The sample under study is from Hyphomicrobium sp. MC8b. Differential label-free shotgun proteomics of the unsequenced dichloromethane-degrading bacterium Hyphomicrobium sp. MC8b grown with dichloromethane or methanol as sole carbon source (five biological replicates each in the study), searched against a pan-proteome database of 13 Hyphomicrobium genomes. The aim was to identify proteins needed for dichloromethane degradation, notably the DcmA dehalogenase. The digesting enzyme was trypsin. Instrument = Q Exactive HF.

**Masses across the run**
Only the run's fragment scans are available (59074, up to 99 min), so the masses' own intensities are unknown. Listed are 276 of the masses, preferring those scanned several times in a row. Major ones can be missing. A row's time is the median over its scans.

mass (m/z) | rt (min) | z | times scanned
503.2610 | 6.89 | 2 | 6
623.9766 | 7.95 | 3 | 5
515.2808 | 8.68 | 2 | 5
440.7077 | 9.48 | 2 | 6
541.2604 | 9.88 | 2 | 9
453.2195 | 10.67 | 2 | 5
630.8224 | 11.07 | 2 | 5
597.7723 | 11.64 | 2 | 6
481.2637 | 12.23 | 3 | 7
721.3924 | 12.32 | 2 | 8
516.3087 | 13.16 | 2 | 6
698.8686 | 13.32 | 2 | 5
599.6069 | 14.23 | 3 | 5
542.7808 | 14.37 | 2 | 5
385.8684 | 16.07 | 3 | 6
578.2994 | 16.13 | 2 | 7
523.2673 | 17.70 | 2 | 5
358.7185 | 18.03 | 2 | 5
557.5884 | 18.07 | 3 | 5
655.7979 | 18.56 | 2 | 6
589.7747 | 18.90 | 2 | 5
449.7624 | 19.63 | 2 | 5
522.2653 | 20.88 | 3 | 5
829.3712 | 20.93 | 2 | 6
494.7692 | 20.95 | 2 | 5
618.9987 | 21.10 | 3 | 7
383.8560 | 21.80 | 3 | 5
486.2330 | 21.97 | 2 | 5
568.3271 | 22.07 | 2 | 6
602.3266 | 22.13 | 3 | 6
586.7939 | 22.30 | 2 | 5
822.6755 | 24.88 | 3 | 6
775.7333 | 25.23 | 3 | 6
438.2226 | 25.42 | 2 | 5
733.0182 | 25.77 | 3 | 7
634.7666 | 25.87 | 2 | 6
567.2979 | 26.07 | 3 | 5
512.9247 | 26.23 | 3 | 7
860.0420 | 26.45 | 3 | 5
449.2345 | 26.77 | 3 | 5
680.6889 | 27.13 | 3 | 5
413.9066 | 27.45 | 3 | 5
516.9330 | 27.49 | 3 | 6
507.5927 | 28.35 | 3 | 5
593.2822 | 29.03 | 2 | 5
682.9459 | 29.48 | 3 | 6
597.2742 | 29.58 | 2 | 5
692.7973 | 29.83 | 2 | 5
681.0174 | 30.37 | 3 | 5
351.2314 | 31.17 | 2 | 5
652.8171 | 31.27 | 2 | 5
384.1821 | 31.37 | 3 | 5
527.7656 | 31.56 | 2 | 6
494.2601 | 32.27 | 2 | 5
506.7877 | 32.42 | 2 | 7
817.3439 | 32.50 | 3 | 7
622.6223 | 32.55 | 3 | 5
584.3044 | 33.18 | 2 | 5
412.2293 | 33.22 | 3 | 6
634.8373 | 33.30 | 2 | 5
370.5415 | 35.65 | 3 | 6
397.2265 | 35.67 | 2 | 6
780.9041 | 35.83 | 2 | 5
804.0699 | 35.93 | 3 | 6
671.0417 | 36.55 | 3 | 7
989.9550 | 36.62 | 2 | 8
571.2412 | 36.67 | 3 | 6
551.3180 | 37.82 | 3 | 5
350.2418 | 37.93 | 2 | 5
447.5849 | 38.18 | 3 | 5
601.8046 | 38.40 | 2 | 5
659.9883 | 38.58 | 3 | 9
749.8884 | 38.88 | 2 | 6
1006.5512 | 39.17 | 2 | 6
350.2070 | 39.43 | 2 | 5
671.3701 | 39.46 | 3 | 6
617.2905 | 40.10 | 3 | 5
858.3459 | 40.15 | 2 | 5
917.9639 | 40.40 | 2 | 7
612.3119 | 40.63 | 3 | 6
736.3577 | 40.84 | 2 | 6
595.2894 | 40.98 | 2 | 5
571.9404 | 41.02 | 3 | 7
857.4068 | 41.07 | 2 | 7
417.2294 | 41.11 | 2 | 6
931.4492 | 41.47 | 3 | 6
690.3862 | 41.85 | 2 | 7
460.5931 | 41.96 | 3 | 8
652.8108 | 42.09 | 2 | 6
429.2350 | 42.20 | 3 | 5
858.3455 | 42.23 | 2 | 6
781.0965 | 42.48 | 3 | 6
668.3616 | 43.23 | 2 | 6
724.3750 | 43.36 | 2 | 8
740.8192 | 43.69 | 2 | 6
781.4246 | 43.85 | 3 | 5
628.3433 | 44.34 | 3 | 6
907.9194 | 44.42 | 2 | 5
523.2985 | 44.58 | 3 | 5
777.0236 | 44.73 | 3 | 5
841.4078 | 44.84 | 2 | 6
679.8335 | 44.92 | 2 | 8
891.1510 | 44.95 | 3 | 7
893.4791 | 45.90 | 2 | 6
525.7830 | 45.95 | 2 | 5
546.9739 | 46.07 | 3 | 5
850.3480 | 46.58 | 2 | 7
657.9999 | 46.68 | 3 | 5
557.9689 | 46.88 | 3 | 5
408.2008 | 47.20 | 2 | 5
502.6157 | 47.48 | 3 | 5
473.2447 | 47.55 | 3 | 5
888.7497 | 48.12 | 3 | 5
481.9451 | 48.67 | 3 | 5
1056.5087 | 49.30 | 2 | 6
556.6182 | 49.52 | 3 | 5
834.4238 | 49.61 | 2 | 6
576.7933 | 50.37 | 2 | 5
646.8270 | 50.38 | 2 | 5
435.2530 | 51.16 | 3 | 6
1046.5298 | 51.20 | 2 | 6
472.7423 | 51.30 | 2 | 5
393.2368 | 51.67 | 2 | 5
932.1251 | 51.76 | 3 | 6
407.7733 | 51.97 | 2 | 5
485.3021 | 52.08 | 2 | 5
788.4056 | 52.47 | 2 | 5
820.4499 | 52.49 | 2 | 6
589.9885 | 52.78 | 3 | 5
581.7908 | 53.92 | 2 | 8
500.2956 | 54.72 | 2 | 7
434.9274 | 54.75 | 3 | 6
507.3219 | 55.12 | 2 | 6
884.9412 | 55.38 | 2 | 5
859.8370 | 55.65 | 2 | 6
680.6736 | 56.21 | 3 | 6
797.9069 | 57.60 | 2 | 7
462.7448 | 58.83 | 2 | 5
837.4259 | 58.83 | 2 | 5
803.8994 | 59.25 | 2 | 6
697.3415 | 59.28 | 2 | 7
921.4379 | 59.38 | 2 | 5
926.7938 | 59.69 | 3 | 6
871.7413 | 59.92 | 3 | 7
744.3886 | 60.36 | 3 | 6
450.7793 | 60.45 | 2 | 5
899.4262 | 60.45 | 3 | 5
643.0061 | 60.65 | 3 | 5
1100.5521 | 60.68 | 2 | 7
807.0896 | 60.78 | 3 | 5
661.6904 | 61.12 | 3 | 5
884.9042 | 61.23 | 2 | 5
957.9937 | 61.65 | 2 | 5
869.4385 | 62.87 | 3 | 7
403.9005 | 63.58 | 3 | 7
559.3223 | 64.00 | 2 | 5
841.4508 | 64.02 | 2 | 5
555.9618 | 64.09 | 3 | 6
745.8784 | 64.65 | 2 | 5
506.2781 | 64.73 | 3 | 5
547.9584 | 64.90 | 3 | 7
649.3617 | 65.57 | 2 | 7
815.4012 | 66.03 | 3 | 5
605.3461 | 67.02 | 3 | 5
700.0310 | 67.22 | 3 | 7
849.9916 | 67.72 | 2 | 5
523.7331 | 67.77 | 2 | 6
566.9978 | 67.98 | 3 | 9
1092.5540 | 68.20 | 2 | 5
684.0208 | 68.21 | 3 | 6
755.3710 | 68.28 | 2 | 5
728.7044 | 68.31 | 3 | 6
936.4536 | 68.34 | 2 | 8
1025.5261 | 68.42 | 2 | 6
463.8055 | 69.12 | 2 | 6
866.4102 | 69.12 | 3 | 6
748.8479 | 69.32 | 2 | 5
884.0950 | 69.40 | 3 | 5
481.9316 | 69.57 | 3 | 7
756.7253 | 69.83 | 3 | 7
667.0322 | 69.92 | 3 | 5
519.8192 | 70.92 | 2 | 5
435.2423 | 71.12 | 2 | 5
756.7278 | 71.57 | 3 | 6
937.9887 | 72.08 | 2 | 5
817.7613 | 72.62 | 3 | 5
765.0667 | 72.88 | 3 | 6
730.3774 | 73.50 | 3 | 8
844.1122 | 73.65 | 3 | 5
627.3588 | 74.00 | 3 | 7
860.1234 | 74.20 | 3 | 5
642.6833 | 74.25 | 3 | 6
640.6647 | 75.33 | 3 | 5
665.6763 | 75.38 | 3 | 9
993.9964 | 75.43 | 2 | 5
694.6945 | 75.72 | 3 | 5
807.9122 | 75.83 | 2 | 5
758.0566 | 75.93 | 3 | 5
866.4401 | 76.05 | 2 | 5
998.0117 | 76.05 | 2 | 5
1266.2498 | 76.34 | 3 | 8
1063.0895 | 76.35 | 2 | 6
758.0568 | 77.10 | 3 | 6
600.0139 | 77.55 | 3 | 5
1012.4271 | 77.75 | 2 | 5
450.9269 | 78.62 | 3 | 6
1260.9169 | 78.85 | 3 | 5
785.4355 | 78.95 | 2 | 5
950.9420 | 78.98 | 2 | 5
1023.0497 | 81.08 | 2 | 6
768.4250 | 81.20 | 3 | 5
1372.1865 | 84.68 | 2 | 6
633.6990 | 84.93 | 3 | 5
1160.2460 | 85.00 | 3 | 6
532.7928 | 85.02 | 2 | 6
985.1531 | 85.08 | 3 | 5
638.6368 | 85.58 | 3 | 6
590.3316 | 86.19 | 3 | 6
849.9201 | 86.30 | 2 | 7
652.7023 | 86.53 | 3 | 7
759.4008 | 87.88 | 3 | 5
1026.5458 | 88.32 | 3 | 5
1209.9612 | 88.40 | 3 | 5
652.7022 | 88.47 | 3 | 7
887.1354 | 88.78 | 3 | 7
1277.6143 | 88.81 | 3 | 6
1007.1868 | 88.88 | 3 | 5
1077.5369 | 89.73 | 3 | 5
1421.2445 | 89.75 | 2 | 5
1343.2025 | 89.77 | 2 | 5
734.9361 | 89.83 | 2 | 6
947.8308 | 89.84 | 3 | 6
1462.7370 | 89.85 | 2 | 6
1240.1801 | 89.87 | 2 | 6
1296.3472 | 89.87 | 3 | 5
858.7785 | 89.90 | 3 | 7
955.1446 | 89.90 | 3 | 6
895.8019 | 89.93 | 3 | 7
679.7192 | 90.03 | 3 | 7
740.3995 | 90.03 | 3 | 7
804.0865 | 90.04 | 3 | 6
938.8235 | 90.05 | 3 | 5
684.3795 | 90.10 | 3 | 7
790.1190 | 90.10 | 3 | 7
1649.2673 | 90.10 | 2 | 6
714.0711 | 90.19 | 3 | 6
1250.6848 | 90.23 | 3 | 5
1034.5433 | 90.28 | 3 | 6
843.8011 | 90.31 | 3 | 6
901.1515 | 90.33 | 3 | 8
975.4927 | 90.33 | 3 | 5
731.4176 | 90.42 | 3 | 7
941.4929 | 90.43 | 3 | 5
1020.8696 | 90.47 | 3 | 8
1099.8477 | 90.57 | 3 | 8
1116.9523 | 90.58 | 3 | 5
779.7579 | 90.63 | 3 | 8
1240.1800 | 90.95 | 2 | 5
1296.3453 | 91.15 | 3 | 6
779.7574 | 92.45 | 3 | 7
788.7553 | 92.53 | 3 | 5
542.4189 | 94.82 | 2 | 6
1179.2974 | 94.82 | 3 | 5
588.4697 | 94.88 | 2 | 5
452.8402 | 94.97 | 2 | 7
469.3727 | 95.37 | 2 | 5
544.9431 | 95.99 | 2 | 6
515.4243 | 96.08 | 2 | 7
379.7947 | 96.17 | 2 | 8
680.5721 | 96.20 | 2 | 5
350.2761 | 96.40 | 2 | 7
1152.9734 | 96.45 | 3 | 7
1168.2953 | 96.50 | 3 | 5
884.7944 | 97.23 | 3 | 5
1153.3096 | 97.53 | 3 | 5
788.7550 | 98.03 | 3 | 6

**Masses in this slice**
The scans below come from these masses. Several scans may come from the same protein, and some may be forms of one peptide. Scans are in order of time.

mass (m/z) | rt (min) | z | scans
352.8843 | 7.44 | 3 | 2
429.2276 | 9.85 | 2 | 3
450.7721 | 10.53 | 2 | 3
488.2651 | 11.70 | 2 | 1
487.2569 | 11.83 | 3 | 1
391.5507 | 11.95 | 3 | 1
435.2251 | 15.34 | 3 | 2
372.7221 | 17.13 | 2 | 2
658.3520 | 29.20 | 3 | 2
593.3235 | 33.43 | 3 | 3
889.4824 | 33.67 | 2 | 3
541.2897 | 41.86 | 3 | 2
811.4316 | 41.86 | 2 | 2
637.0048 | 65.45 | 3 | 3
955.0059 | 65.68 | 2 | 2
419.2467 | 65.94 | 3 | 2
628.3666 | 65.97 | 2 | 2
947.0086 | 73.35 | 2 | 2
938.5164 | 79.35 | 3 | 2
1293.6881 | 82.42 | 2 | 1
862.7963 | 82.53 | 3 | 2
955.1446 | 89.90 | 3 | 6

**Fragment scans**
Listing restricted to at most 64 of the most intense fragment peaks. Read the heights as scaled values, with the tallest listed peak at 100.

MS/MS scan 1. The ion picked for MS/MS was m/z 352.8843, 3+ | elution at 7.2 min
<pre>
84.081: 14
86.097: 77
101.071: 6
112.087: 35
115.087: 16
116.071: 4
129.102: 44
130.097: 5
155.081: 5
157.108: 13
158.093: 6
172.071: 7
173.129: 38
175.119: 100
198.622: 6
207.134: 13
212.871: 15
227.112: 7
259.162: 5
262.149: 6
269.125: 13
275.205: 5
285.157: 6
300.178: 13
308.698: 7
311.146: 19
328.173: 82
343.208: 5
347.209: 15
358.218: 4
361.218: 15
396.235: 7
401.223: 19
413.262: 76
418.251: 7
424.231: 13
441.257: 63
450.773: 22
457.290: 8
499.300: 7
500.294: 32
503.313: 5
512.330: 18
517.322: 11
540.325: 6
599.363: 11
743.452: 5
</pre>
Assignment: RGNIVVSRR, 99%
Protein: 30S ribosomal protein S1 (SAMN04488557_0384, A0A1I7MV01, Hyphomicrobium facile)
Matched peaks: y1 at 175.119; y3 at 418.251; y4 at 517.322; y4^2+ at 259.162; y5^2+ at 308.698; y8^2+ at 450.773; b3 at 328.173; b4 at 441.257; b5 at 540.325; y1-H2O at 157.108; y1-NH3 at 158.093; y3-NH3 at 401.223; y4-NH3 at 500.294; y5-NH3 at 599.363; b3-NH3 at 311.146; b4-NH3 at 424.231; a3 at 300.178; a4 at 413.262; a5 at 512.330; parent-NH3^3+ at 347.209; int GN at 172.071; int GNI at 285.157; int VSR at 343.208; immonium L/I at 86.097; immonium R-NH3 at 112.087

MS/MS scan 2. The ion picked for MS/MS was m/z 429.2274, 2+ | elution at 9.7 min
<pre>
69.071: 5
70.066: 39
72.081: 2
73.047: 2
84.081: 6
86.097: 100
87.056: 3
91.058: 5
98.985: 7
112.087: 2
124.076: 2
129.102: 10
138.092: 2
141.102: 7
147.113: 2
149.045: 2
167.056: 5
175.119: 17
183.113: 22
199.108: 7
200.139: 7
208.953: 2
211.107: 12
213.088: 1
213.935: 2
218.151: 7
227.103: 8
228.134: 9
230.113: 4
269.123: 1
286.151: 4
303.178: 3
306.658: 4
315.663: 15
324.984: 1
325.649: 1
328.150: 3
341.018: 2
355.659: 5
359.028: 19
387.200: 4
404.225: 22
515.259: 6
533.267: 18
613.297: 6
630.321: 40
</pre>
Assignment: INPETQR, 95%
Protein: 30S ribosomal protein S1 (SAMN04488557_0384, A0A1I7MV01, Hyphomicrobium facile)
Matched peaks: y1 at 175.119; y2 at 303.178; y3 at 404.225; y4 at 533.267; y5 at 630.321; y5^2+ at 315.663; b2 at 228.134; y2-NH3 at 286.151; y3-NH3 at 387.200; y4-H2O at 515.259; y5-NH3 at 613.297; y5-H2O^2+ at 306.658; b2-NH3 at 211.107; a2 at 200.139; int PE-CO at 199.108; int PE at 227.103; int TQ at 230.113; int PET at 328.150; immonium P at 70.066; immonium L/I at 86.097; immonium N at 87.056; immonium R-NH3 at 112.087

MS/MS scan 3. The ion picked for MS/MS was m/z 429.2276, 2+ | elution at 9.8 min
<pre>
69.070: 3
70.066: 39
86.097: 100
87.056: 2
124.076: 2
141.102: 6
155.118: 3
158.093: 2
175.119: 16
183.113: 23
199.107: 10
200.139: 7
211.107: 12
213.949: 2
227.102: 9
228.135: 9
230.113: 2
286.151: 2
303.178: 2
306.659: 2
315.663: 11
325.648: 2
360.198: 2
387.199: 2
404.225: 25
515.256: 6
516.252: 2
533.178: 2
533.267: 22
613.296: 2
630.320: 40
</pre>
The same precursor as scan 2 and at about the same time. Recurring here: that scan's b2, y1, y2, y3, y4, y5 and y5^2+.
Assignment: INPETQR, 98%
Protein: 30S ribosomal protein S1 (SAMN04488557_0384, A0A1I7MV01, Hyphomicrobium facile)
Matched peaks: y1 at 175.119; y2 at 303.178; y3 at 404.225; y4 at 533.267; y5 at 630.320; y5^2+ at 315.663; b2 at 228.135; y1-NH3 at 158.093; y2-NH3 at 286.151; y3-NH3 at 387.199; y4-H2O at 515.256; y5-NH3 at 613.296; y5-H2O^2+ at 306.659; b2-NH3 at 211.107; a2 at 200.139; int PE-CO at 199.107; int PE at 227.102; int TQ at 230.113; immonium P at 70.066; immonium L/I at 86.097; immonium N at 87.056

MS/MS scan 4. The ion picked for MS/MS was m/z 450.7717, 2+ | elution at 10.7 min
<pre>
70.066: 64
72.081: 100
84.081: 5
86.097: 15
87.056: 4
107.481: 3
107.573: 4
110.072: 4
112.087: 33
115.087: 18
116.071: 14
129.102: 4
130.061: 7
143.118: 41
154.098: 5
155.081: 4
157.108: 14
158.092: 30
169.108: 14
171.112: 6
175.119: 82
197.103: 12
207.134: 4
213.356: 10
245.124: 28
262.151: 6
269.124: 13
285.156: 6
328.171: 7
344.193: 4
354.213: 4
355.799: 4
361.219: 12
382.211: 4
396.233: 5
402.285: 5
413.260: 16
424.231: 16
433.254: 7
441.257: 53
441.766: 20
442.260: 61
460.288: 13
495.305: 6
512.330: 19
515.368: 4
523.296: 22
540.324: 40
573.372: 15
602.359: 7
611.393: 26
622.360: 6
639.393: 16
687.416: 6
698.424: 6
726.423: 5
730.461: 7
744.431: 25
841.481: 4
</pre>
Against scan 1, the neutral mass is about 156.10 Da lighter. The peaks in common include scan 1's b3, b4, b5 and y1. Moved by the same mass: scan 1's y3 to 262.151 (y2 here), y4 to 361.219 (y3 here).
Assignment: RGNIVVSR, 99%
Protein: 30S ribosomal protein S1 (SAMN04488557_0384, A0A1I7MV01, Hyphomicrobium facile)
Matched peaks: y1 at 175.119; y2 at 262.151; y3 at 361.219; y4 at 460.288; y5 at 573.372; y6 at 687.416; y7 at 744.431; b3 at 328.171; b4 at 441.257; b5 at 540.324; b6 at 639.393; b7 at 726.423; y1-H2O at 157.108; y1-NH3 at 158.092; y2-NH3 at 245.124; y3-NH3 at 344.193; b2-NH3 at 197.103; b4-NH3 at 424.231; b5-NH3 at 523.296; b6-NH3 at 622.360; a4 at 413.260; a5 at 512.330; parent-H2O^2+ at 441.766; parent-NH3^2+ at 442.260; int GNI at 285.156; immonium V at 72.081; immonium L/I at 86.097; immonium N at 87.056; immonium R-NH3 at 112.087

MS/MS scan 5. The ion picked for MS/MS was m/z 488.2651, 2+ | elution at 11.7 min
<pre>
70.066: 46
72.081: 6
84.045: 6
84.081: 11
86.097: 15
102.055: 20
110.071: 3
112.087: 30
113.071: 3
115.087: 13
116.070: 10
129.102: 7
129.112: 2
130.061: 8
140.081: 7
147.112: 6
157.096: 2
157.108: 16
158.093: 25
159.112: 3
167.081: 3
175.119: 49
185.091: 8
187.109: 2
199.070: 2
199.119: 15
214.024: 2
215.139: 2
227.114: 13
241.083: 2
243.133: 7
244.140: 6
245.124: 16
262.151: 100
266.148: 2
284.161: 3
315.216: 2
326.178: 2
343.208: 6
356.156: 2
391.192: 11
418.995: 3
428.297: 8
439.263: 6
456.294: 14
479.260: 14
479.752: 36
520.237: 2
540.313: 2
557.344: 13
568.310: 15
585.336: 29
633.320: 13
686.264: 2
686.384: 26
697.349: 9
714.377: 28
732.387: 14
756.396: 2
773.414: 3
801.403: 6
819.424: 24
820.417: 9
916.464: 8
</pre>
Assignment: RSVLEESR, 99%
Protein: 30S ribosomal protein S1 (SAMN04488557_0384, A0A1I7MV01, Hyphomicrobium facile)
Matched peaks: y1 at 175.119; y2 at 262.151; y3 at 391.192; y4 at 520.237; y5 at 633.320; y6 at 732.387; y7 at 819.424; b2 at 244.140; b3 at 343.208; b4 at 456.294; b5 at 585.336; b6 at 714.377; b7 at 801.403; y1-H2O at 157.108; y1-NH3 at 158.093; y2-NH3 at 245.124; b2-NH3 at 227.114; b4-NH3 at 439.263; b5-NH3 at 568.310; b6-NH3 at 697.349; a1 at 129.112; a3 at 315.216; a4 at 428.297; a5 at 557.344; a6 at 686.384; a7 at 773.414; parent-H2O^2+ at 479.260; parent-NH3^2+ at 479.752; int SV-CO at 159.112; int SV at 187.109; int LE-CO at 215.139; int LE at 243.133; immonium V at 72.081; immonium E-H2O at 84.045; immonium L/I at 86.097; immonium E at 102.055; immonium R-NH3 at 112.087

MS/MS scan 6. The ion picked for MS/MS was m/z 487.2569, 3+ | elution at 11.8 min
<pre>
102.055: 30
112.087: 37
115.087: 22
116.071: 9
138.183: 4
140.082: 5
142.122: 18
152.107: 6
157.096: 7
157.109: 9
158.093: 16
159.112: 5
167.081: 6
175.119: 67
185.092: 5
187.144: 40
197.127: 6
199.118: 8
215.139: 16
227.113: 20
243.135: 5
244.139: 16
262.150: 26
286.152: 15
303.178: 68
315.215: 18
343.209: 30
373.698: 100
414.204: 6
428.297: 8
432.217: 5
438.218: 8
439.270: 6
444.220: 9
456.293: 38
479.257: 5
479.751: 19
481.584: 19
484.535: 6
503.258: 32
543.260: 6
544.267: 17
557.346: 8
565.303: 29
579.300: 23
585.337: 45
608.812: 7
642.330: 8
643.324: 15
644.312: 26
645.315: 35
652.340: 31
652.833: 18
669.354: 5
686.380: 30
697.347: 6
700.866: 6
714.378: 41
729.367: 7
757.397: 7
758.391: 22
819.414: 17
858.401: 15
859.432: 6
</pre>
Compared with scan 5, this peptide measures about 484.23 Da heavier. The peaks in common include that scan's b2, b3, b4, b5, b6 and y1.
Assignment: RSVLEESRAEQR, 99%
Protein: 30S ribosomal protein S1 (SAMN04488557_0384, A0A1I7MV01, Hyphomicrobium facile)
Matched peaks: y1 at 175.119; y2 at 303.178; y3 at 432.217; y4 at 503.258; y6^2+ at 373.698; y7^2+ at 438.218; y10^2+ at 608.812; y11^2+ at 652.340; b2 at 244.139; b3 at 343.209; b4 at 456.293; b5 at 585.337; b6 at 714.378; b8^2+ at 479.257; b10^2+ at 579.300; b11^2+ at 643.324; y1-H2O at 157.109; y1-NH3 at 158.093; y2-NH3 at 286.152; y3-H2O at 414.204; y5-NH3 at 642.330; y6-NH3 at 729.367; y7-NH3 at 858.401; b2-NH3 at 227.113; b4-NH3 at 439.270; b6-NH3 at 697.347; a3 at 315.215; a4 at 428.297; a6 at 686.380; parent-NH3^3+ at 481.584; int LE-CO at 215.139; int LE at 243.135; int ESRA at 444.220; immonium E at 102.055; immonium R-NH3 at 112.087

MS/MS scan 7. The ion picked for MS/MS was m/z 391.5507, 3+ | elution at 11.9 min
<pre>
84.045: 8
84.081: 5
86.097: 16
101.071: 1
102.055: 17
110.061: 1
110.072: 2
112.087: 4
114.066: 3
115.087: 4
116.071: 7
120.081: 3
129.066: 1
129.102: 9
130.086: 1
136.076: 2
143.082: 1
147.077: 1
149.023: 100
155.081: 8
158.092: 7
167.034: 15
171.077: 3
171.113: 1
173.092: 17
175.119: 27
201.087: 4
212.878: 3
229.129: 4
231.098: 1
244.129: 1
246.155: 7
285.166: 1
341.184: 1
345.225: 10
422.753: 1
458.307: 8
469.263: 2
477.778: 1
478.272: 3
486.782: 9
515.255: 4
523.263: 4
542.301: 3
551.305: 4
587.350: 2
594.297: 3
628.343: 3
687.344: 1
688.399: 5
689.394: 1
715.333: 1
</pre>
Assignment: AEQRTEIVAR, 99%
Protein: 30S ribosomal protein S1 (SAMN04488557_0384, A0A1I7MV01, Hyphomicrobium facile)
Matched peaks: y1 at 175.119; y2 at 246.155; y3 at 345.225; y4 at 458.307; y5 at 587.350; y6 at 688.399; y7^2+ at 422.753; y8^2+ at 486.782; y9^2+ at 551.305; b2 at 201.087; b6 at 715.333; y1-NH3 at 158.092; y2-NH3 at 229.129; y8-H2O^2+ at 477.778; y8-NH3^2+ at 478.272; y9-H2O^2+ at 542.301; a2 at 173.092; a6 at 687.344; int EQRT at 515.255; immonium E-H2O at 84.045; immonium L/I at 86.097; immonium Q at 101.071; immonium E at 102.055; immonium R-NH3 at 112.087

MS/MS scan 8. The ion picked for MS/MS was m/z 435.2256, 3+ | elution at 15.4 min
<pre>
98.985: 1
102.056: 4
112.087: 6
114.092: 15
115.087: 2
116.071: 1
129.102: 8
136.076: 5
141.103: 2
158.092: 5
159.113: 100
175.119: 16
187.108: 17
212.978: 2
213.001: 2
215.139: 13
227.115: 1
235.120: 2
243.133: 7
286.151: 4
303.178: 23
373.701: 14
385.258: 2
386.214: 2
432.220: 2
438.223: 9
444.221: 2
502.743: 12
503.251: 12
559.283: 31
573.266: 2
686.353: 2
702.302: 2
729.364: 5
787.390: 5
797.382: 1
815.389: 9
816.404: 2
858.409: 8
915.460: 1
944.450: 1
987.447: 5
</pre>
Compared with scan 6, this peptide measures about 156.09 Da lighter. Recurring here: that scan's y1, y2, y3, y6^2+ and y7^2+.
Assignment: SVLEESRAEQR, 99%
Protein: 30S ribosomal protein S1 (SAMN04488557_0384, A0A1I7MV01, Hyphomicrobium facile)
Matched peaks: y1 at 175.119; y2 at 303.178; y3 at 432.220; y6^2+ at 373.701; y7^2+ at 438.223; y8^2+ at 502.743; y9^2+ at 559.283; b2 at 187.108; y1-NH3 at 158.092; y2-NH3 at 286.151; y6-NH3 at 729.364; y7-NH3 at 858.409; y8-NH3 at 987.447; a2 at 159.113; int LE-CO at 215.139; int LE at 243.133; int ESRA at 444.221; immonium E at 102.056; immonium R-NH3 at 112.087

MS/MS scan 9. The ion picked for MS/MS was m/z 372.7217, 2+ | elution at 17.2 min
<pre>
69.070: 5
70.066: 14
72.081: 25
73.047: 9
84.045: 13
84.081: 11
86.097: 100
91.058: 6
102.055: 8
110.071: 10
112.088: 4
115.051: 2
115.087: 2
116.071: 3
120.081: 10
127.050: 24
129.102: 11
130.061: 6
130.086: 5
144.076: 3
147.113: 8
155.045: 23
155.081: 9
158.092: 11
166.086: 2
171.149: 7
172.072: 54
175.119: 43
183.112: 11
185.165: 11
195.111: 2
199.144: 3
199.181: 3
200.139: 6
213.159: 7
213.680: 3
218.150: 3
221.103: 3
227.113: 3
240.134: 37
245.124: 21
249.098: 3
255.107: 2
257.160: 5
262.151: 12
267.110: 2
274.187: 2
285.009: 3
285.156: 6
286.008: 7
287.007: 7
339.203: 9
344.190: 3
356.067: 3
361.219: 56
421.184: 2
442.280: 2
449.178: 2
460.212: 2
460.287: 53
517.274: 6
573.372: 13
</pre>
Compared with scan 4, the neutral mass is about 156.10 Da lighter. Recurring here: scan 4's y1, y2, y3, y4 and y5. Shifted by that mass: scan 4's b3 to 172.072 (b2 here), b4 to 285.156 (b3 here).
Assignment: GNIVVSR, 99%
Protein: 30S ribosomal protein S1 (SAMN04488557_0384, A0A1I7MV01, Hyphomicrobium facile)
Matched peaks: y1 at 175.119; y2 at 262.151; y3 at 361.219; y4 at 460.287; y5 at 573.372; b2 at 172.072; b3 at 285.156; y1-NH3 at 158.092; y2-NH3 at 245.124; y3-NH3 at 344.190; y4-H2O at 442.280; b2-NH3 at 155.045; a2 at 144.076; a3 at 257.160; int VV-CO at 171.149; int IV-CO at 185.165; int VV at 199.144; int IV at 213.159; immonium V at 72.081; immonium L/I at 86.097; immonium R-NH3 at 112.088

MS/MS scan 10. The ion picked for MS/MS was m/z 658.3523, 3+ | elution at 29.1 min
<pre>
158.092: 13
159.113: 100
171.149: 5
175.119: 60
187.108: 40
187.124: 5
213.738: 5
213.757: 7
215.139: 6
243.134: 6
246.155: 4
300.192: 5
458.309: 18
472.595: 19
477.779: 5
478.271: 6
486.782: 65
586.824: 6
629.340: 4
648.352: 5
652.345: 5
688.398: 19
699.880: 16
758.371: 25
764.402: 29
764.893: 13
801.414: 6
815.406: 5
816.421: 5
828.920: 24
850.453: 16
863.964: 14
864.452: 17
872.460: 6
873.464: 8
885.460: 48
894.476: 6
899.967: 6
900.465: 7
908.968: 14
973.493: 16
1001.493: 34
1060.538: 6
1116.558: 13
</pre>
Compared with scan 7, the neutral mass is about 800.40 Da heavier. Shared peaks include that scan's y1, y2, y4, y6 and y8^2+. Moved by the same mass: that scan's b2 to 1001.493 (b9 here).
Assignment: SVLEESRAEQRTEIVAR, 99%
Protein: 30S ribosomal protein S1 (SAMN04488557_0384, A0A1I7MV01, Hyphomicrobium facile)
Matched peaks: y1 at 175.119; y2 at 246.155; y4 at 458.309; y6 at 688.398; y8^2+ at 486.782; y10^2+ at 586.824; y16^3+ at 629.340; b2 at 187.108; b3 at 300.192; b7 at 801.414; b8 at 872.460; b9 at 1001.493; b13^2+ at 758.371; b15^2+ at 864.452; b16^2+ at 899.967; y1-NH3 at 158.092; y8-H2O^2+ at 477.779; y8-NH3^2+ at 478.271; y12-NH3^2+ at 699.880; y13-NH3^2+ at 764.402; y14-NH3^2+ at 828.920; y15-NH3^2+ at 885.460; a2 at 159.113; a9 at 973.493; parent-H2O^3+ at 652.345; int LE-CO at 215.139; int LE at 243.134; b16^2+ iso1 at 900.465

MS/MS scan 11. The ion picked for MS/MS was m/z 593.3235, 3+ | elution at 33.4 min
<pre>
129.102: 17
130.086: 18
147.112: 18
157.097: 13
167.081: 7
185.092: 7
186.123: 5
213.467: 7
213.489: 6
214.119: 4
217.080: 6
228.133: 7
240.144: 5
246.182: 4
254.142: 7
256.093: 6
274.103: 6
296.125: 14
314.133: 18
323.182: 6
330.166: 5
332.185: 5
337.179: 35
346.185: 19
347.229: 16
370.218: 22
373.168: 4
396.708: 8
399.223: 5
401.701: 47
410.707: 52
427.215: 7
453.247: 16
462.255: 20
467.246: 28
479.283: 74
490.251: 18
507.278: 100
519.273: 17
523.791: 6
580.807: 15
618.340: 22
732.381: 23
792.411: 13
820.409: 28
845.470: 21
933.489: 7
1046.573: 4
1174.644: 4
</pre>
Assignment: RVNHPSEILNVGDTVK, 99%
Protein: 30S ribosomal protein S1 (SAMN04488557_0384, A0A1I7MV01, Hyphomicrobium facile)
Matched peaks: y1 at 147.112; y2 at 246.182; y3 at 347.229; y4 at 462.255; y5 at 519.273; y6 at 618.340; y7 at 732.381; y8 at 845.470; y11 at 1174.644; b3 at 370.218; b4 at 507.278; b4^2+ at 254.142; b6^2+ at 346.185; b7 at 820.409; b7^2+ at 410.707; b8 at 933.489; b8^2+ at 467.246; b9 at 1046.573; b9^2+ at 523.791; b10^2+ at 580.807; y1-H2O at 129.102; y1-NH3 at 130.086; b4-NH3 at 490.251; b6-H2O^2+ at 337.179; b7-H2O^2+ at 401.701; a4 at 479.283; a7 at 792.411; int VG at 157.097; int PS-H2O at 167.081; int PS at 185.092; int VN-CO at 186.123; int VN at 214.119; int SE at 217.080; int LN at 228.133; int GDT-H2O at 256.093; int GDT at 274.103; int PSE-H2O at 296.125; int PSE at 314.133; int SEI at 330.166; int VGDT at 373.168; int PSEI at 427.215

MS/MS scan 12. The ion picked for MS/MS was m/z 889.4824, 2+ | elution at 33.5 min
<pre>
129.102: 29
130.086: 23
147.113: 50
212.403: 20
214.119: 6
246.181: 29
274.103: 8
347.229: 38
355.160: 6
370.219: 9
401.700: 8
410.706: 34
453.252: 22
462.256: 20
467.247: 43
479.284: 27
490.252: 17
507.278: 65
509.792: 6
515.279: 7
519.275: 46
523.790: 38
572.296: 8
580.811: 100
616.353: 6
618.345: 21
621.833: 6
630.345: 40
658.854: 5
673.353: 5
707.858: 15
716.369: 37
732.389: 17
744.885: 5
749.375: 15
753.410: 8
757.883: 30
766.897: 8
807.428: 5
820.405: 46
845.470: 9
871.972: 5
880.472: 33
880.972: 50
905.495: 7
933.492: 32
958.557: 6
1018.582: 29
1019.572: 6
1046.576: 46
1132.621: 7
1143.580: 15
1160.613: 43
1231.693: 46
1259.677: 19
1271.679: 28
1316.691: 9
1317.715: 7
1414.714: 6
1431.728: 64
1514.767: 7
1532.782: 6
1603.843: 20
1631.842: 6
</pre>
Same neutral mass as scan 11, at another charge and at about the same time. Shared peaks include that scan's y1, y2, y3, y4, y5, y6, y7 and y8.
Assignment: RVNHPSEILNVGDTVK, 99%
Protein: 30S ribosomal protein S1 (SAMN04488557_0384, A0A1I7MV01, Hyphomicrobium facile)
Matched peaks: y1 at 147.113; y2 at 246.181; y3 at 347.229; y4 at 462.256; y5 at 519.275; y6 at 618.345; y7 at 732.389; y8 at 845.470; y9 at 958.557; y12 at 1271.679; b3 at 370.219; b4 at 507.278; b7 at 820.405; b8 at 933.492; b8^2+ at 467.247; b9 at 1046.576; b9^2+ at 523.790; b10 at 1160.613; b10^2+ at 580.811; b11 at 1259.677; b11^2+ at 630.345; b12 at 1316.691; b12^2+ at 658.854; b13 at 1431.728; b13^2+ at 716.369; b14 at 1532.782; b14^2+ at 766.897; b15 at 1631.842; y1-H2O at 129.102; y1-NH3 at 130.086; y15-H2O at 1603.843; b4-NH3 at 490.252; b6-H2O at 673.353; b9-NH3^2+ at 515.279; b10-NH3 at 1143.580; b10-NH3^2+ at 572.296; b11-NH3^2+ at 621.833; b13-NH3 at 1414.714; b13-NH3^2+ at 707.858; b14-H2O at 1514.767; b14-H2O^2+ at 757.883; b15-H2O^2+ at 807.428; a4 at 479.284; a8 at 905.495; a9 at 1018.582; a10 at 1132.621; a11 at 1231.693; parent-H2O^2+ at 880.472; parent-NH3^2+ at 880.972; int VN at 214.119; int GDT at 274.103

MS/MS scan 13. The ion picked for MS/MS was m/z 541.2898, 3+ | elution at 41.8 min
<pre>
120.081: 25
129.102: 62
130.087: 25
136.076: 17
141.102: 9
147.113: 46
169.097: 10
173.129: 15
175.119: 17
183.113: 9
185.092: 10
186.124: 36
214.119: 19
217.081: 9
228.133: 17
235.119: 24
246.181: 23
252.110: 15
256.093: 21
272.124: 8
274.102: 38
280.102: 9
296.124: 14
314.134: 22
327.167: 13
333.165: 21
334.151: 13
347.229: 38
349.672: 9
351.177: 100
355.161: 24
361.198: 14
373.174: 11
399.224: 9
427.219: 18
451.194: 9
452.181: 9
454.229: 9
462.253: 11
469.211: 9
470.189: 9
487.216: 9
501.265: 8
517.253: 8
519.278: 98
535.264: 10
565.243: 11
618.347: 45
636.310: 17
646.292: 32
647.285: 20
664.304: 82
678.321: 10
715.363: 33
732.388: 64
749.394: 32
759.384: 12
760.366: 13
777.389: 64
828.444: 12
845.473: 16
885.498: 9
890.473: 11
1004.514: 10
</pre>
Compared with scan 11, this peptide measures about 156.10 Da lighter. The peaks in common include scan 11's y1, y2, y3, y4, y5, y6, y7 and y8. Shifted by that mass: scan 11's b3 to 214.119 (b2 here), b4 to 351.177 (b3 here), b7 to 664.304 (b6 here), b8 to 777.389 (b7 here), b9 to 890.473 (b8 here).
Assignment: VNHPSEILNVGDTVK, 99%
Protein: 30S ribosomal protein S1 (SAMN04488557_0384, A0A1I7MV01, Hyphomicrobium facile)
Matched peaks: y1 at 147.113; y2 at 246.181; y3 at 347.229; y4 at 462.253; y5 at 519.278; y6 at 618.347; y7 at 732.388; y8 at 845.473; b2 at 214.119; b3 at 351.177; b5 at 535.264; b6 at 664.304; b7 at 777.389; b8 at 890.473; b9 at 1004.514; y1-H2O at 129.102; y1-NH3 at 130.087; y5-H2O at 501.265; y7-NH3 at 715.363; y8-NH3 at 828.444; b3-H2O at 333.165; b3-NH3 at 334.151; b5-H2O at 517.253; b6-H2O at 646.292; b7-H2O at 759.384; b7-NH3 at 760.366; a2 at 186.124; a6 at 636.310; a7 at 749.394; int PS at 185.092; int SE at 217.081; int LN at 228.133; int HP at 235.119; int NH at 252.110; int GDT-H2O at 256.093; int VGD at 272.124; int GDT at 274.102; int PSE-H2O at 296.124; int PSE at 314.134; int VGDT at 373.174; int PSEI at 427.219; int HPSE at 451.194

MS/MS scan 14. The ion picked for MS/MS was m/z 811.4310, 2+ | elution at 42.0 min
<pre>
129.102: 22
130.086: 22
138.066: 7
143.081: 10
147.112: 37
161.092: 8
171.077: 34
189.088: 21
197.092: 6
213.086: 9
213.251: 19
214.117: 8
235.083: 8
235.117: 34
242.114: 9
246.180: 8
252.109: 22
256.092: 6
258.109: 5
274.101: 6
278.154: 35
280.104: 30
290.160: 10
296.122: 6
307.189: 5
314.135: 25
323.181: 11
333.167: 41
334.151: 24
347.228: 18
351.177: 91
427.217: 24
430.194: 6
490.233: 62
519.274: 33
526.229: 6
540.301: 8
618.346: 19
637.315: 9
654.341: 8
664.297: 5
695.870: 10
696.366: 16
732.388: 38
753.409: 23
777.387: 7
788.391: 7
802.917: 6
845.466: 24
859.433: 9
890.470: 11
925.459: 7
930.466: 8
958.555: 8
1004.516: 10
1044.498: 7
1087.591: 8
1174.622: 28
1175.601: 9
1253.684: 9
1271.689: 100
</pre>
Same neutral mass as scan 13, at another charge and at about the same time. The peaks in common include that scan's b9, y1, y2, y3, y5, y6, y7 and y8.
Assignment: VNHPSEILNVGDTVK, 99%
Protein: 30S ribosomal protein S1 (SAMN04488557_0384, A0A1I7MV01, Hyphomicrobium facile)
Matched peaks: y1 at 147.112; y2 at 246.180; y3 at 347.228; y5 at 519.274; y6 at 618.346; y7 at 732.388; y8 at 845.466; y9 at 958.555; y10 at 1087.591; y11 at 1174.622; y12 at 1271.689; b2 at 214.117; b3 at 351.177; b6 at 664.297; b7 at 777.387; b8 at 890.470; b9 at 1004.516; y1-H2O at 129.102; y1-NH3 at 130.086; y12-H2O at 1253.684; y13-H2O^2+ at 695.870; y13-NH3^2+ at 696.366; b2-NH3 at 197.092; b3-H2O at 333.167; b3-NH3 at 334.151; a3 at 323.181; parent-NH3^2+ at 802.917; int HP at 235.117; int NH at 252.109; int GDT-H2O at 256.092; int GDT at 274.101; int PSE-H2O at 296.122; int PSE at 314.135; int PSEI at 427.217; int PSEIL at 540.301; int PSEILN at 654.341

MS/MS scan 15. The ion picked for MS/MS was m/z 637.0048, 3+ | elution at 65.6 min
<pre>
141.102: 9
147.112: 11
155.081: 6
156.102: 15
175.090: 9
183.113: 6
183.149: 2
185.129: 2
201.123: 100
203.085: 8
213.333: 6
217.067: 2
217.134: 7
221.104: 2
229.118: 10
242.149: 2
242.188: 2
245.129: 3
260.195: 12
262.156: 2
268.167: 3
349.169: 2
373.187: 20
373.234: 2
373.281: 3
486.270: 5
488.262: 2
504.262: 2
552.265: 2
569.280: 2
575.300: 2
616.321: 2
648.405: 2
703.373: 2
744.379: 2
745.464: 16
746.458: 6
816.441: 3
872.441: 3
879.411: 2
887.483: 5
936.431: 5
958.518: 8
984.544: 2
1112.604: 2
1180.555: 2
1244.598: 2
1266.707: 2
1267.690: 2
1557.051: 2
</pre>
Assignment: DIGPLM(+15.99)HQQQPFQILK, 90%
Protein: 30S ribosomal protein S1 (SAMN04488557_0384, A0A1I7MV01, Hyphomicrobium facile)
Matched peaks: y1 at 147.112; y2 at 260.195; y3 at 373.281; y5 at 648.405; y6 at 745.464; y6^2+ at 373.234; y10 at 1266.707; b2 at 229.118; y2-H2O at 242.188; y8-NH3 at 984.544; y9-NH3 at 1112.604; a2 at 201.123; int GP at 155.081; int PF-CO at 217.134; int QI at 242.149; int PF at 245.129; int IGP at 268.167; int QPF at 373.187; int PFQI at 486.270

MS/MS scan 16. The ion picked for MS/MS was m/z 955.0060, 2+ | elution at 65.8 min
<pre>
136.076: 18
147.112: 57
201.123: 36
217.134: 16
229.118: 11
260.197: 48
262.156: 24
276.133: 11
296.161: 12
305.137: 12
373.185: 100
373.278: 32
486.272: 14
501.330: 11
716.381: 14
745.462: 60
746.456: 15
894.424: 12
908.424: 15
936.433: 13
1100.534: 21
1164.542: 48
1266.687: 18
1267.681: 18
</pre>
Same neutral mass as scan 15, at another charge and at about the same time. The peaks in common include that scan's b2, y1, y2, y3, y6 and y10.
Assignment: DIGPLM(+15.99)HQQQPFQILK, 99%
Protein: 30S ribosomal protein S1 (SAMN04488557_0384, A0A1I7MV01, Hyphomicrobium facile)
Matched peaks: y1 at 147.112; y2 at 260.197; y3 at 373.278; y4 at 501.330; y6 at 745.462; y10 at 1266.687; b2 at 229.118; b8 at 908.424; b10 at 1164.542; a2 at 201.123; int FQ at 276.133; int QPF at 373.185; int PFQI at 486.272; y10 iso1 at 1267.681

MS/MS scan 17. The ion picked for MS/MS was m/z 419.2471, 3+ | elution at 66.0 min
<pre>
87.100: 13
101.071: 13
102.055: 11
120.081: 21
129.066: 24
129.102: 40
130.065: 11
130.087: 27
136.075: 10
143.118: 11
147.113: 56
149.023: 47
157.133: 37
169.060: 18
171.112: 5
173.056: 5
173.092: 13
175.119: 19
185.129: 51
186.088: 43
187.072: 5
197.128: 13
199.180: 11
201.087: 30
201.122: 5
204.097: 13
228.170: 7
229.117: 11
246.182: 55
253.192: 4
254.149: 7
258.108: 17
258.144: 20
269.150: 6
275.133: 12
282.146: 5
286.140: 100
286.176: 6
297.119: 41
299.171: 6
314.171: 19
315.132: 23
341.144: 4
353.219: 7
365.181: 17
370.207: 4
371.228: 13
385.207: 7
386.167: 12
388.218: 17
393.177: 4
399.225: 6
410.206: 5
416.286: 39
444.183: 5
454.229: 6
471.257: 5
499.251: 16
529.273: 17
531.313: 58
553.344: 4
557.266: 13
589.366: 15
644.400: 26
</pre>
Assignment: LAEGQIIDGLVK, 99%
Protein: 30S ribosomal protein S1 (SAMN04488557_0384, A0A1I7MV01, Hyphomicrobium facile)
Matched peaks: y1 at 147.113; y2 at 246.182; y4 at 416.286; y5 at 531.313; y6 at 644.400; b2 at 185.129; b3 at 314.171; b5 at 499.251; y1-H2O at 129.102; y1-NH3 at 130.087; y2-H2O at 228.170; a2 at 157.133; a3 at 286.176; a5 at 471.257; int AEG at 258.108; int IDG at 286.140; int EGQ-H2O at 297.119; int GQI at 299.171; int EGQ at 315.132; int DGLV at 385.207; int AEGQ at 386.167; int IIDG at 399.225; immonium Q at 101.071; immonium E at 102.055

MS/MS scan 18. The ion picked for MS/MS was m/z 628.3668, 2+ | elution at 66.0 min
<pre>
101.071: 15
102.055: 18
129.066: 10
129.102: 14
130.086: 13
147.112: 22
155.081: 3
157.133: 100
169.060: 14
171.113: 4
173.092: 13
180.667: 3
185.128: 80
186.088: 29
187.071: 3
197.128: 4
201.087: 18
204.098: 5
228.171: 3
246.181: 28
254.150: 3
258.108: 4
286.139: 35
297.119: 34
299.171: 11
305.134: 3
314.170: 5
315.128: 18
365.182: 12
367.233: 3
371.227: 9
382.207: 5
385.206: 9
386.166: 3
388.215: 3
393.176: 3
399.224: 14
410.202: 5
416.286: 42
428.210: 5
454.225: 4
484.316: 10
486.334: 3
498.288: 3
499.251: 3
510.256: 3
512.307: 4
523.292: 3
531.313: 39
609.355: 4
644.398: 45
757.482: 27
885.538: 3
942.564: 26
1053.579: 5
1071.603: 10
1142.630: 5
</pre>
The same neutral mass as scan 17, at another charge and at about the same time. The peaks in common include scan 17's b2, b3, b5, y1, y2, y4, y5 and y6.
Assignment: LAEGQIIDGLVK, 99%
Protein: 30S ribosomal protein S1 (SAMN04488557_0384, A0A1I7MV01, Hyphomicrobium facile)
Matched peaks: y1 at 147.112; y2 at 246.181; y4 at 416.286; y5 at 531.313; y6 at 644.398; y7 at 757.482; y8 at 885.538; y9 at 942.564; y10 at 1071.603; y11 at 1142.630; b2 at 185.128; b3 at 314.170; b5 at 499.251; y1-H2O at 129.102; y1-NH3 at 130.086; y2-H2O at 228.171; a2 at 157.133; int EG-H2O at 169.060; int GL at 171.113; int AE-CO at 173.092; int GQ at 186.088; int EG at 187.071; int AE at 201.087; int AEG at 258.108; int IDG at 286.139; int EGQ-H2O at 297.119; int GQI at 299.171; int EGQ at 315.128; int DGLV at 385.206; int AEGQ at 386.166; int IIDG at 399.224; int EGQI at 428.210; immonium Q at 101.071; immonium E at 102.055

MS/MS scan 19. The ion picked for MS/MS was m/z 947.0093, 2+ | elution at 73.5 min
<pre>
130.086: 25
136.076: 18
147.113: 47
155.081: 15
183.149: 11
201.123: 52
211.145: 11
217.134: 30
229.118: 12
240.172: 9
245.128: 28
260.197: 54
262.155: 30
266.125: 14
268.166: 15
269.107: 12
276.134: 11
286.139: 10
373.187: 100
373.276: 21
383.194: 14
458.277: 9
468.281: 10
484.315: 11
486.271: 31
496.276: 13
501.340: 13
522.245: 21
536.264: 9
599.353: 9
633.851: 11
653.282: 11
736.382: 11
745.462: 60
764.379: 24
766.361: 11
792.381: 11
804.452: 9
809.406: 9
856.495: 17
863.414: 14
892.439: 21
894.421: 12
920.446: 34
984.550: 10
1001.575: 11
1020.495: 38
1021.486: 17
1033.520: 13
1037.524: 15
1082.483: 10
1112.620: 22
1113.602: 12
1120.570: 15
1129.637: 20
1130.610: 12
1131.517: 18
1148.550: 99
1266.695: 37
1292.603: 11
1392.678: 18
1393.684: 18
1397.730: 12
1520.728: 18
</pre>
Relative to scan 15, the neutral mass is about 15.99 Da lighter. The peaks in common include scan 15's b2, y1, y2, y3, y6 and y10.
Assignment: DIGPLMHQQQPFQILK, 99%
Protein: 30S ribosomal protein S1 (SAMN04488557_0384, A0A1I7MV01, Hyphomicrobium facile)
Matched peaks: y1 at 147.113; y2 at 260.197; y3 at 373.276; y4 at 501.340; y6 at 745.462; y8 at 1001.575; y9 at 1129.637; y10 at 1266.695; y10^2+ at 633.851; y11 at 1397.730; b2 at 229.118; b3 at 286.139; b4 at 383.194; b5 at 496.276; b7 at 764.379; b8 at 892.439; b9 at 1020.495; b10 at 1148.550; b12 at 1392.678; b13 at 1520.728; y1-NH3 at 130.086; y4-NH3 at 484.315; y7-NH3 at 856.495; y8-NH3 at 984.550; y9-NH3 at 1112.620; b10-NH3 at 1131.517; a2 at 201.123; a5 at 468.281; a7 at 736.382; int GP at 155.081; int PL-CO at 183.149; int PL at 211.145; int PF-CO at 217.134; int PF at 245.128; int HQ at 266.125; int IGP at 268.166; int MH at 269.107; int FQ at 276.134; int QPF at 373.187; int PFQI at 486.271; int HQQQ at 522.245; int PFQIL at 599.353; b12 iso1 at 1393.684

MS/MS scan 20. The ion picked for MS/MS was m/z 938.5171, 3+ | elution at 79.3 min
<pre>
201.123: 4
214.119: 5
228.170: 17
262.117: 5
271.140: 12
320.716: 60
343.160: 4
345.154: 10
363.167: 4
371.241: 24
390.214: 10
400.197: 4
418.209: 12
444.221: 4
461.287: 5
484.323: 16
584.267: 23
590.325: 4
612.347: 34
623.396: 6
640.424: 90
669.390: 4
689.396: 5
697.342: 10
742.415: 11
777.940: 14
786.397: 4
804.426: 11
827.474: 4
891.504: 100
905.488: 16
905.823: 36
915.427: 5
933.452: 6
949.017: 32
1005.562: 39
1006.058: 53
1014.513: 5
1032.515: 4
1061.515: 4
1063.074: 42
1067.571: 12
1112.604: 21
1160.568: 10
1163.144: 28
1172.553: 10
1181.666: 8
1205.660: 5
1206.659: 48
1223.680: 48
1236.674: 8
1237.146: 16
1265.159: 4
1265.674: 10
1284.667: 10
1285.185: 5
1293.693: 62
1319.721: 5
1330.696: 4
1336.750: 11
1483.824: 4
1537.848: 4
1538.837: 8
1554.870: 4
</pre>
Assignment: VKGGFTVDLDGAVAFLPGSQVDIRPVR, 99%
Protein: 30S ribosomal protein S1 (SAMN04488557_0384, A0A1I7MV01, Hyphomicrobium facile)
Matched peaks: y3 at 371.241; y5 at 640.424; y5^2+ at 320.716; y11 at 1223.680; y11^2+ at 612.347; y12 at 1336.750; y13 at 1483.824; y13^2+ at 742.415; y14 at 1554.870; y14^2+ at 777.940; y15^2+ at 827.474; y17^2+ at 891.504; y18^2+ at 949.017; y19^2+ at 1005.562; y20^2+ at 1063.074; y21^2+ at 1112.604; y22^2+ at 1163.144; y23^2+ at 1236.674; y24^2+ at 1265.159; y25^2+ at 1293.693; y26^3+ at 905.488; b2 at 228.170; b6 at 590.325; b7 at 689.396; b8 at 804.426; b14 at 1330.696; y5-NH3 at 623.396; y11-H2O at 1205.660; y11-NH3 at 1206.659; y14-NH3 at 1537.848; y25-H2O^2+ at 1284.667; y25-NH3^2+ at 1285.185; b10-H2O at 1014.513; int TV at 201.123; int GGF at 262.117; int QVD at 343.160; int GGFT at 363.167; int KGGF at 390.214; int PGSQVD at 584.267; y26^3+ iso1 at 905.823; y19^2+ iso1 at 1006.058

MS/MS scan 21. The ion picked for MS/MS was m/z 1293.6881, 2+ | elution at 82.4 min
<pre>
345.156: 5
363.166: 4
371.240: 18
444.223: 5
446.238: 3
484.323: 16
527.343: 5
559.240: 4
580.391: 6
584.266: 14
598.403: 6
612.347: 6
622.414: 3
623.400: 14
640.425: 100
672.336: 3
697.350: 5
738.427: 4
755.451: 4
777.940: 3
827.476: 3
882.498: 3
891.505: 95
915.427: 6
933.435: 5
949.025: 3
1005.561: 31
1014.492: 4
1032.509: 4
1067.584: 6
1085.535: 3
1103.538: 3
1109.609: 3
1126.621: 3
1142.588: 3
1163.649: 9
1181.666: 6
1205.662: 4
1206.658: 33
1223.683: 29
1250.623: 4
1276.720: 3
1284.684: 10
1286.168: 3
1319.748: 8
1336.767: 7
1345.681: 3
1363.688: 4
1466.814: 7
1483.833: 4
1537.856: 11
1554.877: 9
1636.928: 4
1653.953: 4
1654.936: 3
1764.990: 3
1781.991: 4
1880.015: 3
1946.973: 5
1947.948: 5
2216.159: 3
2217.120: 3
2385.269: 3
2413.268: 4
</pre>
Against scan 20, the neutral mass is about 227.17 Da lighter. Recurring here: scan 20's y12, y13, y14, y14^2+, y15^2+, y17^2+, y18^2+ and y19^2+. Shifted by that mass: scan 20's b6 to 363.166 (b4 here), b14 to 1103.538 (b12 here).
Assignment: GGFTVDLDGAVAFLPGSQVDIRPVR, 99%
Protein: 30S ribosomal protein S1 (SAMN04488557_0384, A0A1I7MV01, Hyphomicrobium facile)
Matched peaks: y3 at 371.240; y4 at 527.343; y5 at 640.425; y6 at 755.451; y10 at 1126.621; y11 at 1223.683; y12 at 1336.767; y13 at 1483.833; y14 at 1554.877; y14^2+ at 777.940; y15 at 1653.953; y15^2+ at 827.476; y17 at 1781.991; y17^2+ at 891.505; y18^2+ at 949.025; y19^2+ at 1005.561; b4 at 363.166; b10 at 933.435; b11 at 1032.509; b12 at 1103.538; b13 at 1250.623; b14 at 1363.688; b20 at 1946.973; b22 at 2216.159; y5-NH3 at 623.400; y6-NH3 at 738.427; y10-NH3 at 1109.609; y11-H2O at 1205.662; y11-NH3 at 1206.658; y12-NH3 at 1319.748; y13-NH3 at 1466.814; y14-NH3 at 1537.856; y15-NH3 at 1636.928; y17-NH3 at 1764.990; y17-H2O^2+ at 882.498; y18-NH3 at 1880.015; b4-H2O at 345.156; b5-H2O at 444.223; b7-H2O at 672.336; b10-H2O at 915.427; b11-H2O at 1014.492; b12-H2O at 1085.535; b14-H2O at 1345.681; parent-H2O^2+ at 1284.684; int PGSQVD at 584.266

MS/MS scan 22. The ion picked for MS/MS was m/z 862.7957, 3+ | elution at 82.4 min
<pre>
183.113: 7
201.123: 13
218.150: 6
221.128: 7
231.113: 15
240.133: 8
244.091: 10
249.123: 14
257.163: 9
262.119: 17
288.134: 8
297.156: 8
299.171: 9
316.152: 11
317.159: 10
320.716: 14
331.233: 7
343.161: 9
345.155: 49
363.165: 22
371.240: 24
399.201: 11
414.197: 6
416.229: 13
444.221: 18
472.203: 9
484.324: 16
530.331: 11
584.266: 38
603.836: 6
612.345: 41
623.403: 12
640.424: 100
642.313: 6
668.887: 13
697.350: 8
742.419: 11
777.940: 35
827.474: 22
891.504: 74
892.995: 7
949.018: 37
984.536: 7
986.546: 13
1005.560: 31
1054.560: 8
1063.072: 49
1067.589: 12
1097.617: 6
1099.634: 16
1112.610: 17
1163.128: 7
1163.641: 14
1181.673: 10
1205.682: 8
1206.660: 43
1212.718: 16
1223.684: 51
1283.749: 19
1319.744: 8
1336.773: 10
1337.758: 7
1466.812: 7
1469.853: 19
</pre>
Same neutral mass as scan 21, at another charge and at about the same time. The peaks in common include that scan's y5, y11, y12, y14^2+, y15^2+, y17^2+, y18^2+ and y19^2+.
Assignment: GGFTVDLDGAVAFLPGSQVDIRPVR, 99%
Protein: 30S ribosomal protein S1 (SAMN04488557_0384, A0A1I7MV01, Hyphomicrobium facile)
Matched peaks: y3 at 371.240; y5 at 640.424; y5^2+ at 320.716; y11 at 1223.684; y11^2+ at 612.345; y12 at 1336.773; y12^2+ at 668.887; y13^2+ at 742.419; y14^2+ at 777.940; y15^2+ at 827.474; y17^2+ at 891.504; y18^2+ at 949.018; y19^2+ at 1005.560; y20^2+ at 1063.072; y21^2+ at 1112.610; y22^2+ at 1163.128; b3 at 262.119; b4 at 363.165; y2-NH3 at 257.163; y5-NH3 at 623.403; y11-H2O at 1205.682; y11-NH3 at 1206.660; y11-NH3^2+ at 603.836; y12-NH3 at 1319.744; y13-NH3 at 1466.812; y20-NH3^2+ at 1054.560; b4-H2O at 345.155; b5-H2O at 444.221; int TV-H2O at 183.113; int TV at 201.123; int FT-CO at 221.128; int FT-H2O at 231.113; int DGA at 244.091; int FT at 249.123; int GAVA at 299.171; int TVD at 316.152; int QVD at 343.161; int PGSQVD at 584.266

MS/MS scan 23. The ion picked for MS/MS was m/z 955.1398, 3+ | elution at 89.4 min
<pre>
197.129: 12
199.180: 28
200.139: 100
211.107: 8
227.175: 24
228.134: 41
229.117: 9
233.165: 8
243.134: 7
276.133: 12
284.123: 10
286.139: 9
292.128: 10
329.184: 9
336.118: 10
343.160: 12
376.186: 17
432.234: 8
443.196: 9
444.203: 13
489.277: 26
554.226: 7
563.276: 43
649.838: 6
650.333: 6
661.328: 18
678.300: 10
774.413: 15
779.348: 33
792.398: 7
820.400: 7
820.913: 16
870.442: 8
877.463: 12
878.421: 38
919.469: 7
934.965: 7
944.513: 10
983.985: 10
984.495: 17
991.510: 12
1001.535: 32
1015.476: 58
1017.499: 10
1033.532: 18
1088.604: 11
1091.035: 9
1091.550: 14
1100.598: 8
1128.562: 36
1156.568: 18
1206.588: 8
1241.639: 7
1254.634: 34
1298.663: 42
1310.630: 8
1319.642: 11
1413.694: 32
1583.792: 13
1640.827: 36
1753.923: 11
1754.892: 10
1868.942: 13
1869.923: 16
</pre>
Assignment: NITDYGAFIDLGGIDGLLHVTDMAWR, 99%
Protein: 30S ribosomal protein S1 (SAMN04488557_0384, A0A1I7MV01, Hyphomicrobium facile)
Matched peaks: y3 at 432.234; y4 at 563.276; y5 at 678.300; y6 at 779.348; y7 at 878.421; y8 at 1015.476; y9 at 1128.562; y10 at 1241.639; y11 at 1298.663; y11^2+ at 649.838; y12 at 1413.694; y14 at 1583.792; y14^2+ at 792.398; y15 at 1640.827; y15^2+ at 820.913; y16 at 1753.923; y16^2+ at 877.463; y17 at 1868.942; y17^2+ at 934.965; y18^2+ at 991.510; b2 at 228.134; b3 at 329.184; b4 at 444.203; y20-H2O^2+ at 1091.550; b2-NH3 at 211.107; b13-H2O at 1319.642; b19-H2O^2+ at 984.495; a2 at 200.139; int LL-CO at 199.180; int LL at 227.175; int ID at 229.117; int GAF at 276.133; int DLG at 286.139; int YGA at 292.128; int DYG at 336.118; int DLGG at 343.160; int FID at 376.186

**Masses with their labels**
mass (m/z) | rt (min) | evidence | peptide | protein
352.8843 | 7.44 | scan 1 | RGNIVVSRR | 30S ribosomal protein S1 (A0A1I7MV01)
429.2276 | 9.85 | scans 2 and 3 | INPETQR | 30S ribosomal protein S1 (A0A1I7MV01)
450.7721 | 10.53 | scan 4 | RGNIVVSR | 30S ribosomal protein S1 (A0A1I7MV01)
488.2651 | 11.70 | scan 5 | RSVLEESR | 30S ribosomal protein S1 (A0A1I7MV01)
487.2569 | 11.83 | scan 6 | RSVLEESRAEQR | 30S ribosomal protein S1 (A0A1I7MV01)
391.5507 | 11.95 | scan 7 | AEQRTEIVAR | 30S ribosomal protein S1 (A0A1I7MV01)
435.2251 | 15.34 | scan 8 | SVLEESRAEQR | 30S ribosomal protein S1 (A0A1I7MV01)
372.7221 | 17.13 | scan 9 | GNIVVSR | 30S ribosomal protein S1 (A0A1I7MV01)
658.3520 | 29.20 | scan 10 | SVLEESRAEQRTEIVAR | 30S ribosomal protein S1 (A0A1I7MV01)
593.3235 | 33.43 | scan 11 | RVNHPSEILNVGDTVK | 30S ribosomal protein S1 (A0A1I7MV01)
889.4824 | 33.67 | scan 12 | RVNHPSEILNVGDTVK | 30S ribosomal protein S1 (A0A1I7MV01)
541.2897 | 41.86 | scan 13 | VNHPSEILNVGDTVK | 30S ribosomal protein S1 (A0A1I7MV01)
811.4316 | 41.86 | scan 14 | VNHPSEILNVGDTVK | 30S ribosomal protein S1 (A0A1I7MV01)
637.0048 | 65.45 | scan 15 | DIGPLM(+15.99)HQQQPFQILK | 30S ribosomal protein S1 (A0A1I7MV01)
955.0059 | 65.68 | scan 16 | DIGPLM(+15.99)HQQQPFQILK | 30S ribosomal protein S1 (A0A1I7MV01)
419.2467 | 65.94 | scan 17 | LAEGQIIDGLVK | 30S ribosomal protein S1 (A0A1I7MV01)
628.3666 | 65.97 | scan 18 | LAEGQIIDGLVK | 30S ribosomal protein S1 (A0A1I7MV01)
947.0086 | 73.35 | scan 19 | DIGPLMHQQQPFQILK | 30S ribosomal protein S1 (A0A1I7MV01)
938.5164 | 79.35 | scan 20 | VKGGFTVDLDGAVAFLPGSQVDIRPVR | 30S ribosomal protein S1 (A0A1I7MV01)
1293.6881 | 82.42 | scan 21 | GGFTVDLDGAVAFLPGSQVDIRPVR | 30S ribosomal protein S1 (A0A1I7MV01)
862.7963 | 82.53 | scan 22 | GGFTVDLDGAVAFLPGSQVDIRPVR | 30S ribosomal protein S1 (A0A1I7MV01)
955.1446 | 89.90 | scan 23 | NITDYGAFIDLGGIDGLLHVTDMAWR | 30S ribosomal protein S1 (A0A1I7MV01)

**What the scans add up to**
- Scans 1, 2, 3, 4, 5, 6, 7, 8, 9, 10, 11, 12, 13, 14, 15, 16, 17, 18, 19, 20, 21, 22 and 23: 16 peptides of 30S ribosomal protein S1 (SAMN04488557_0384, A0A1I7MV01, Hyphomicrobium facile). These scans cover residues 128-170, 175-254 and 260-266 of its 573 residues.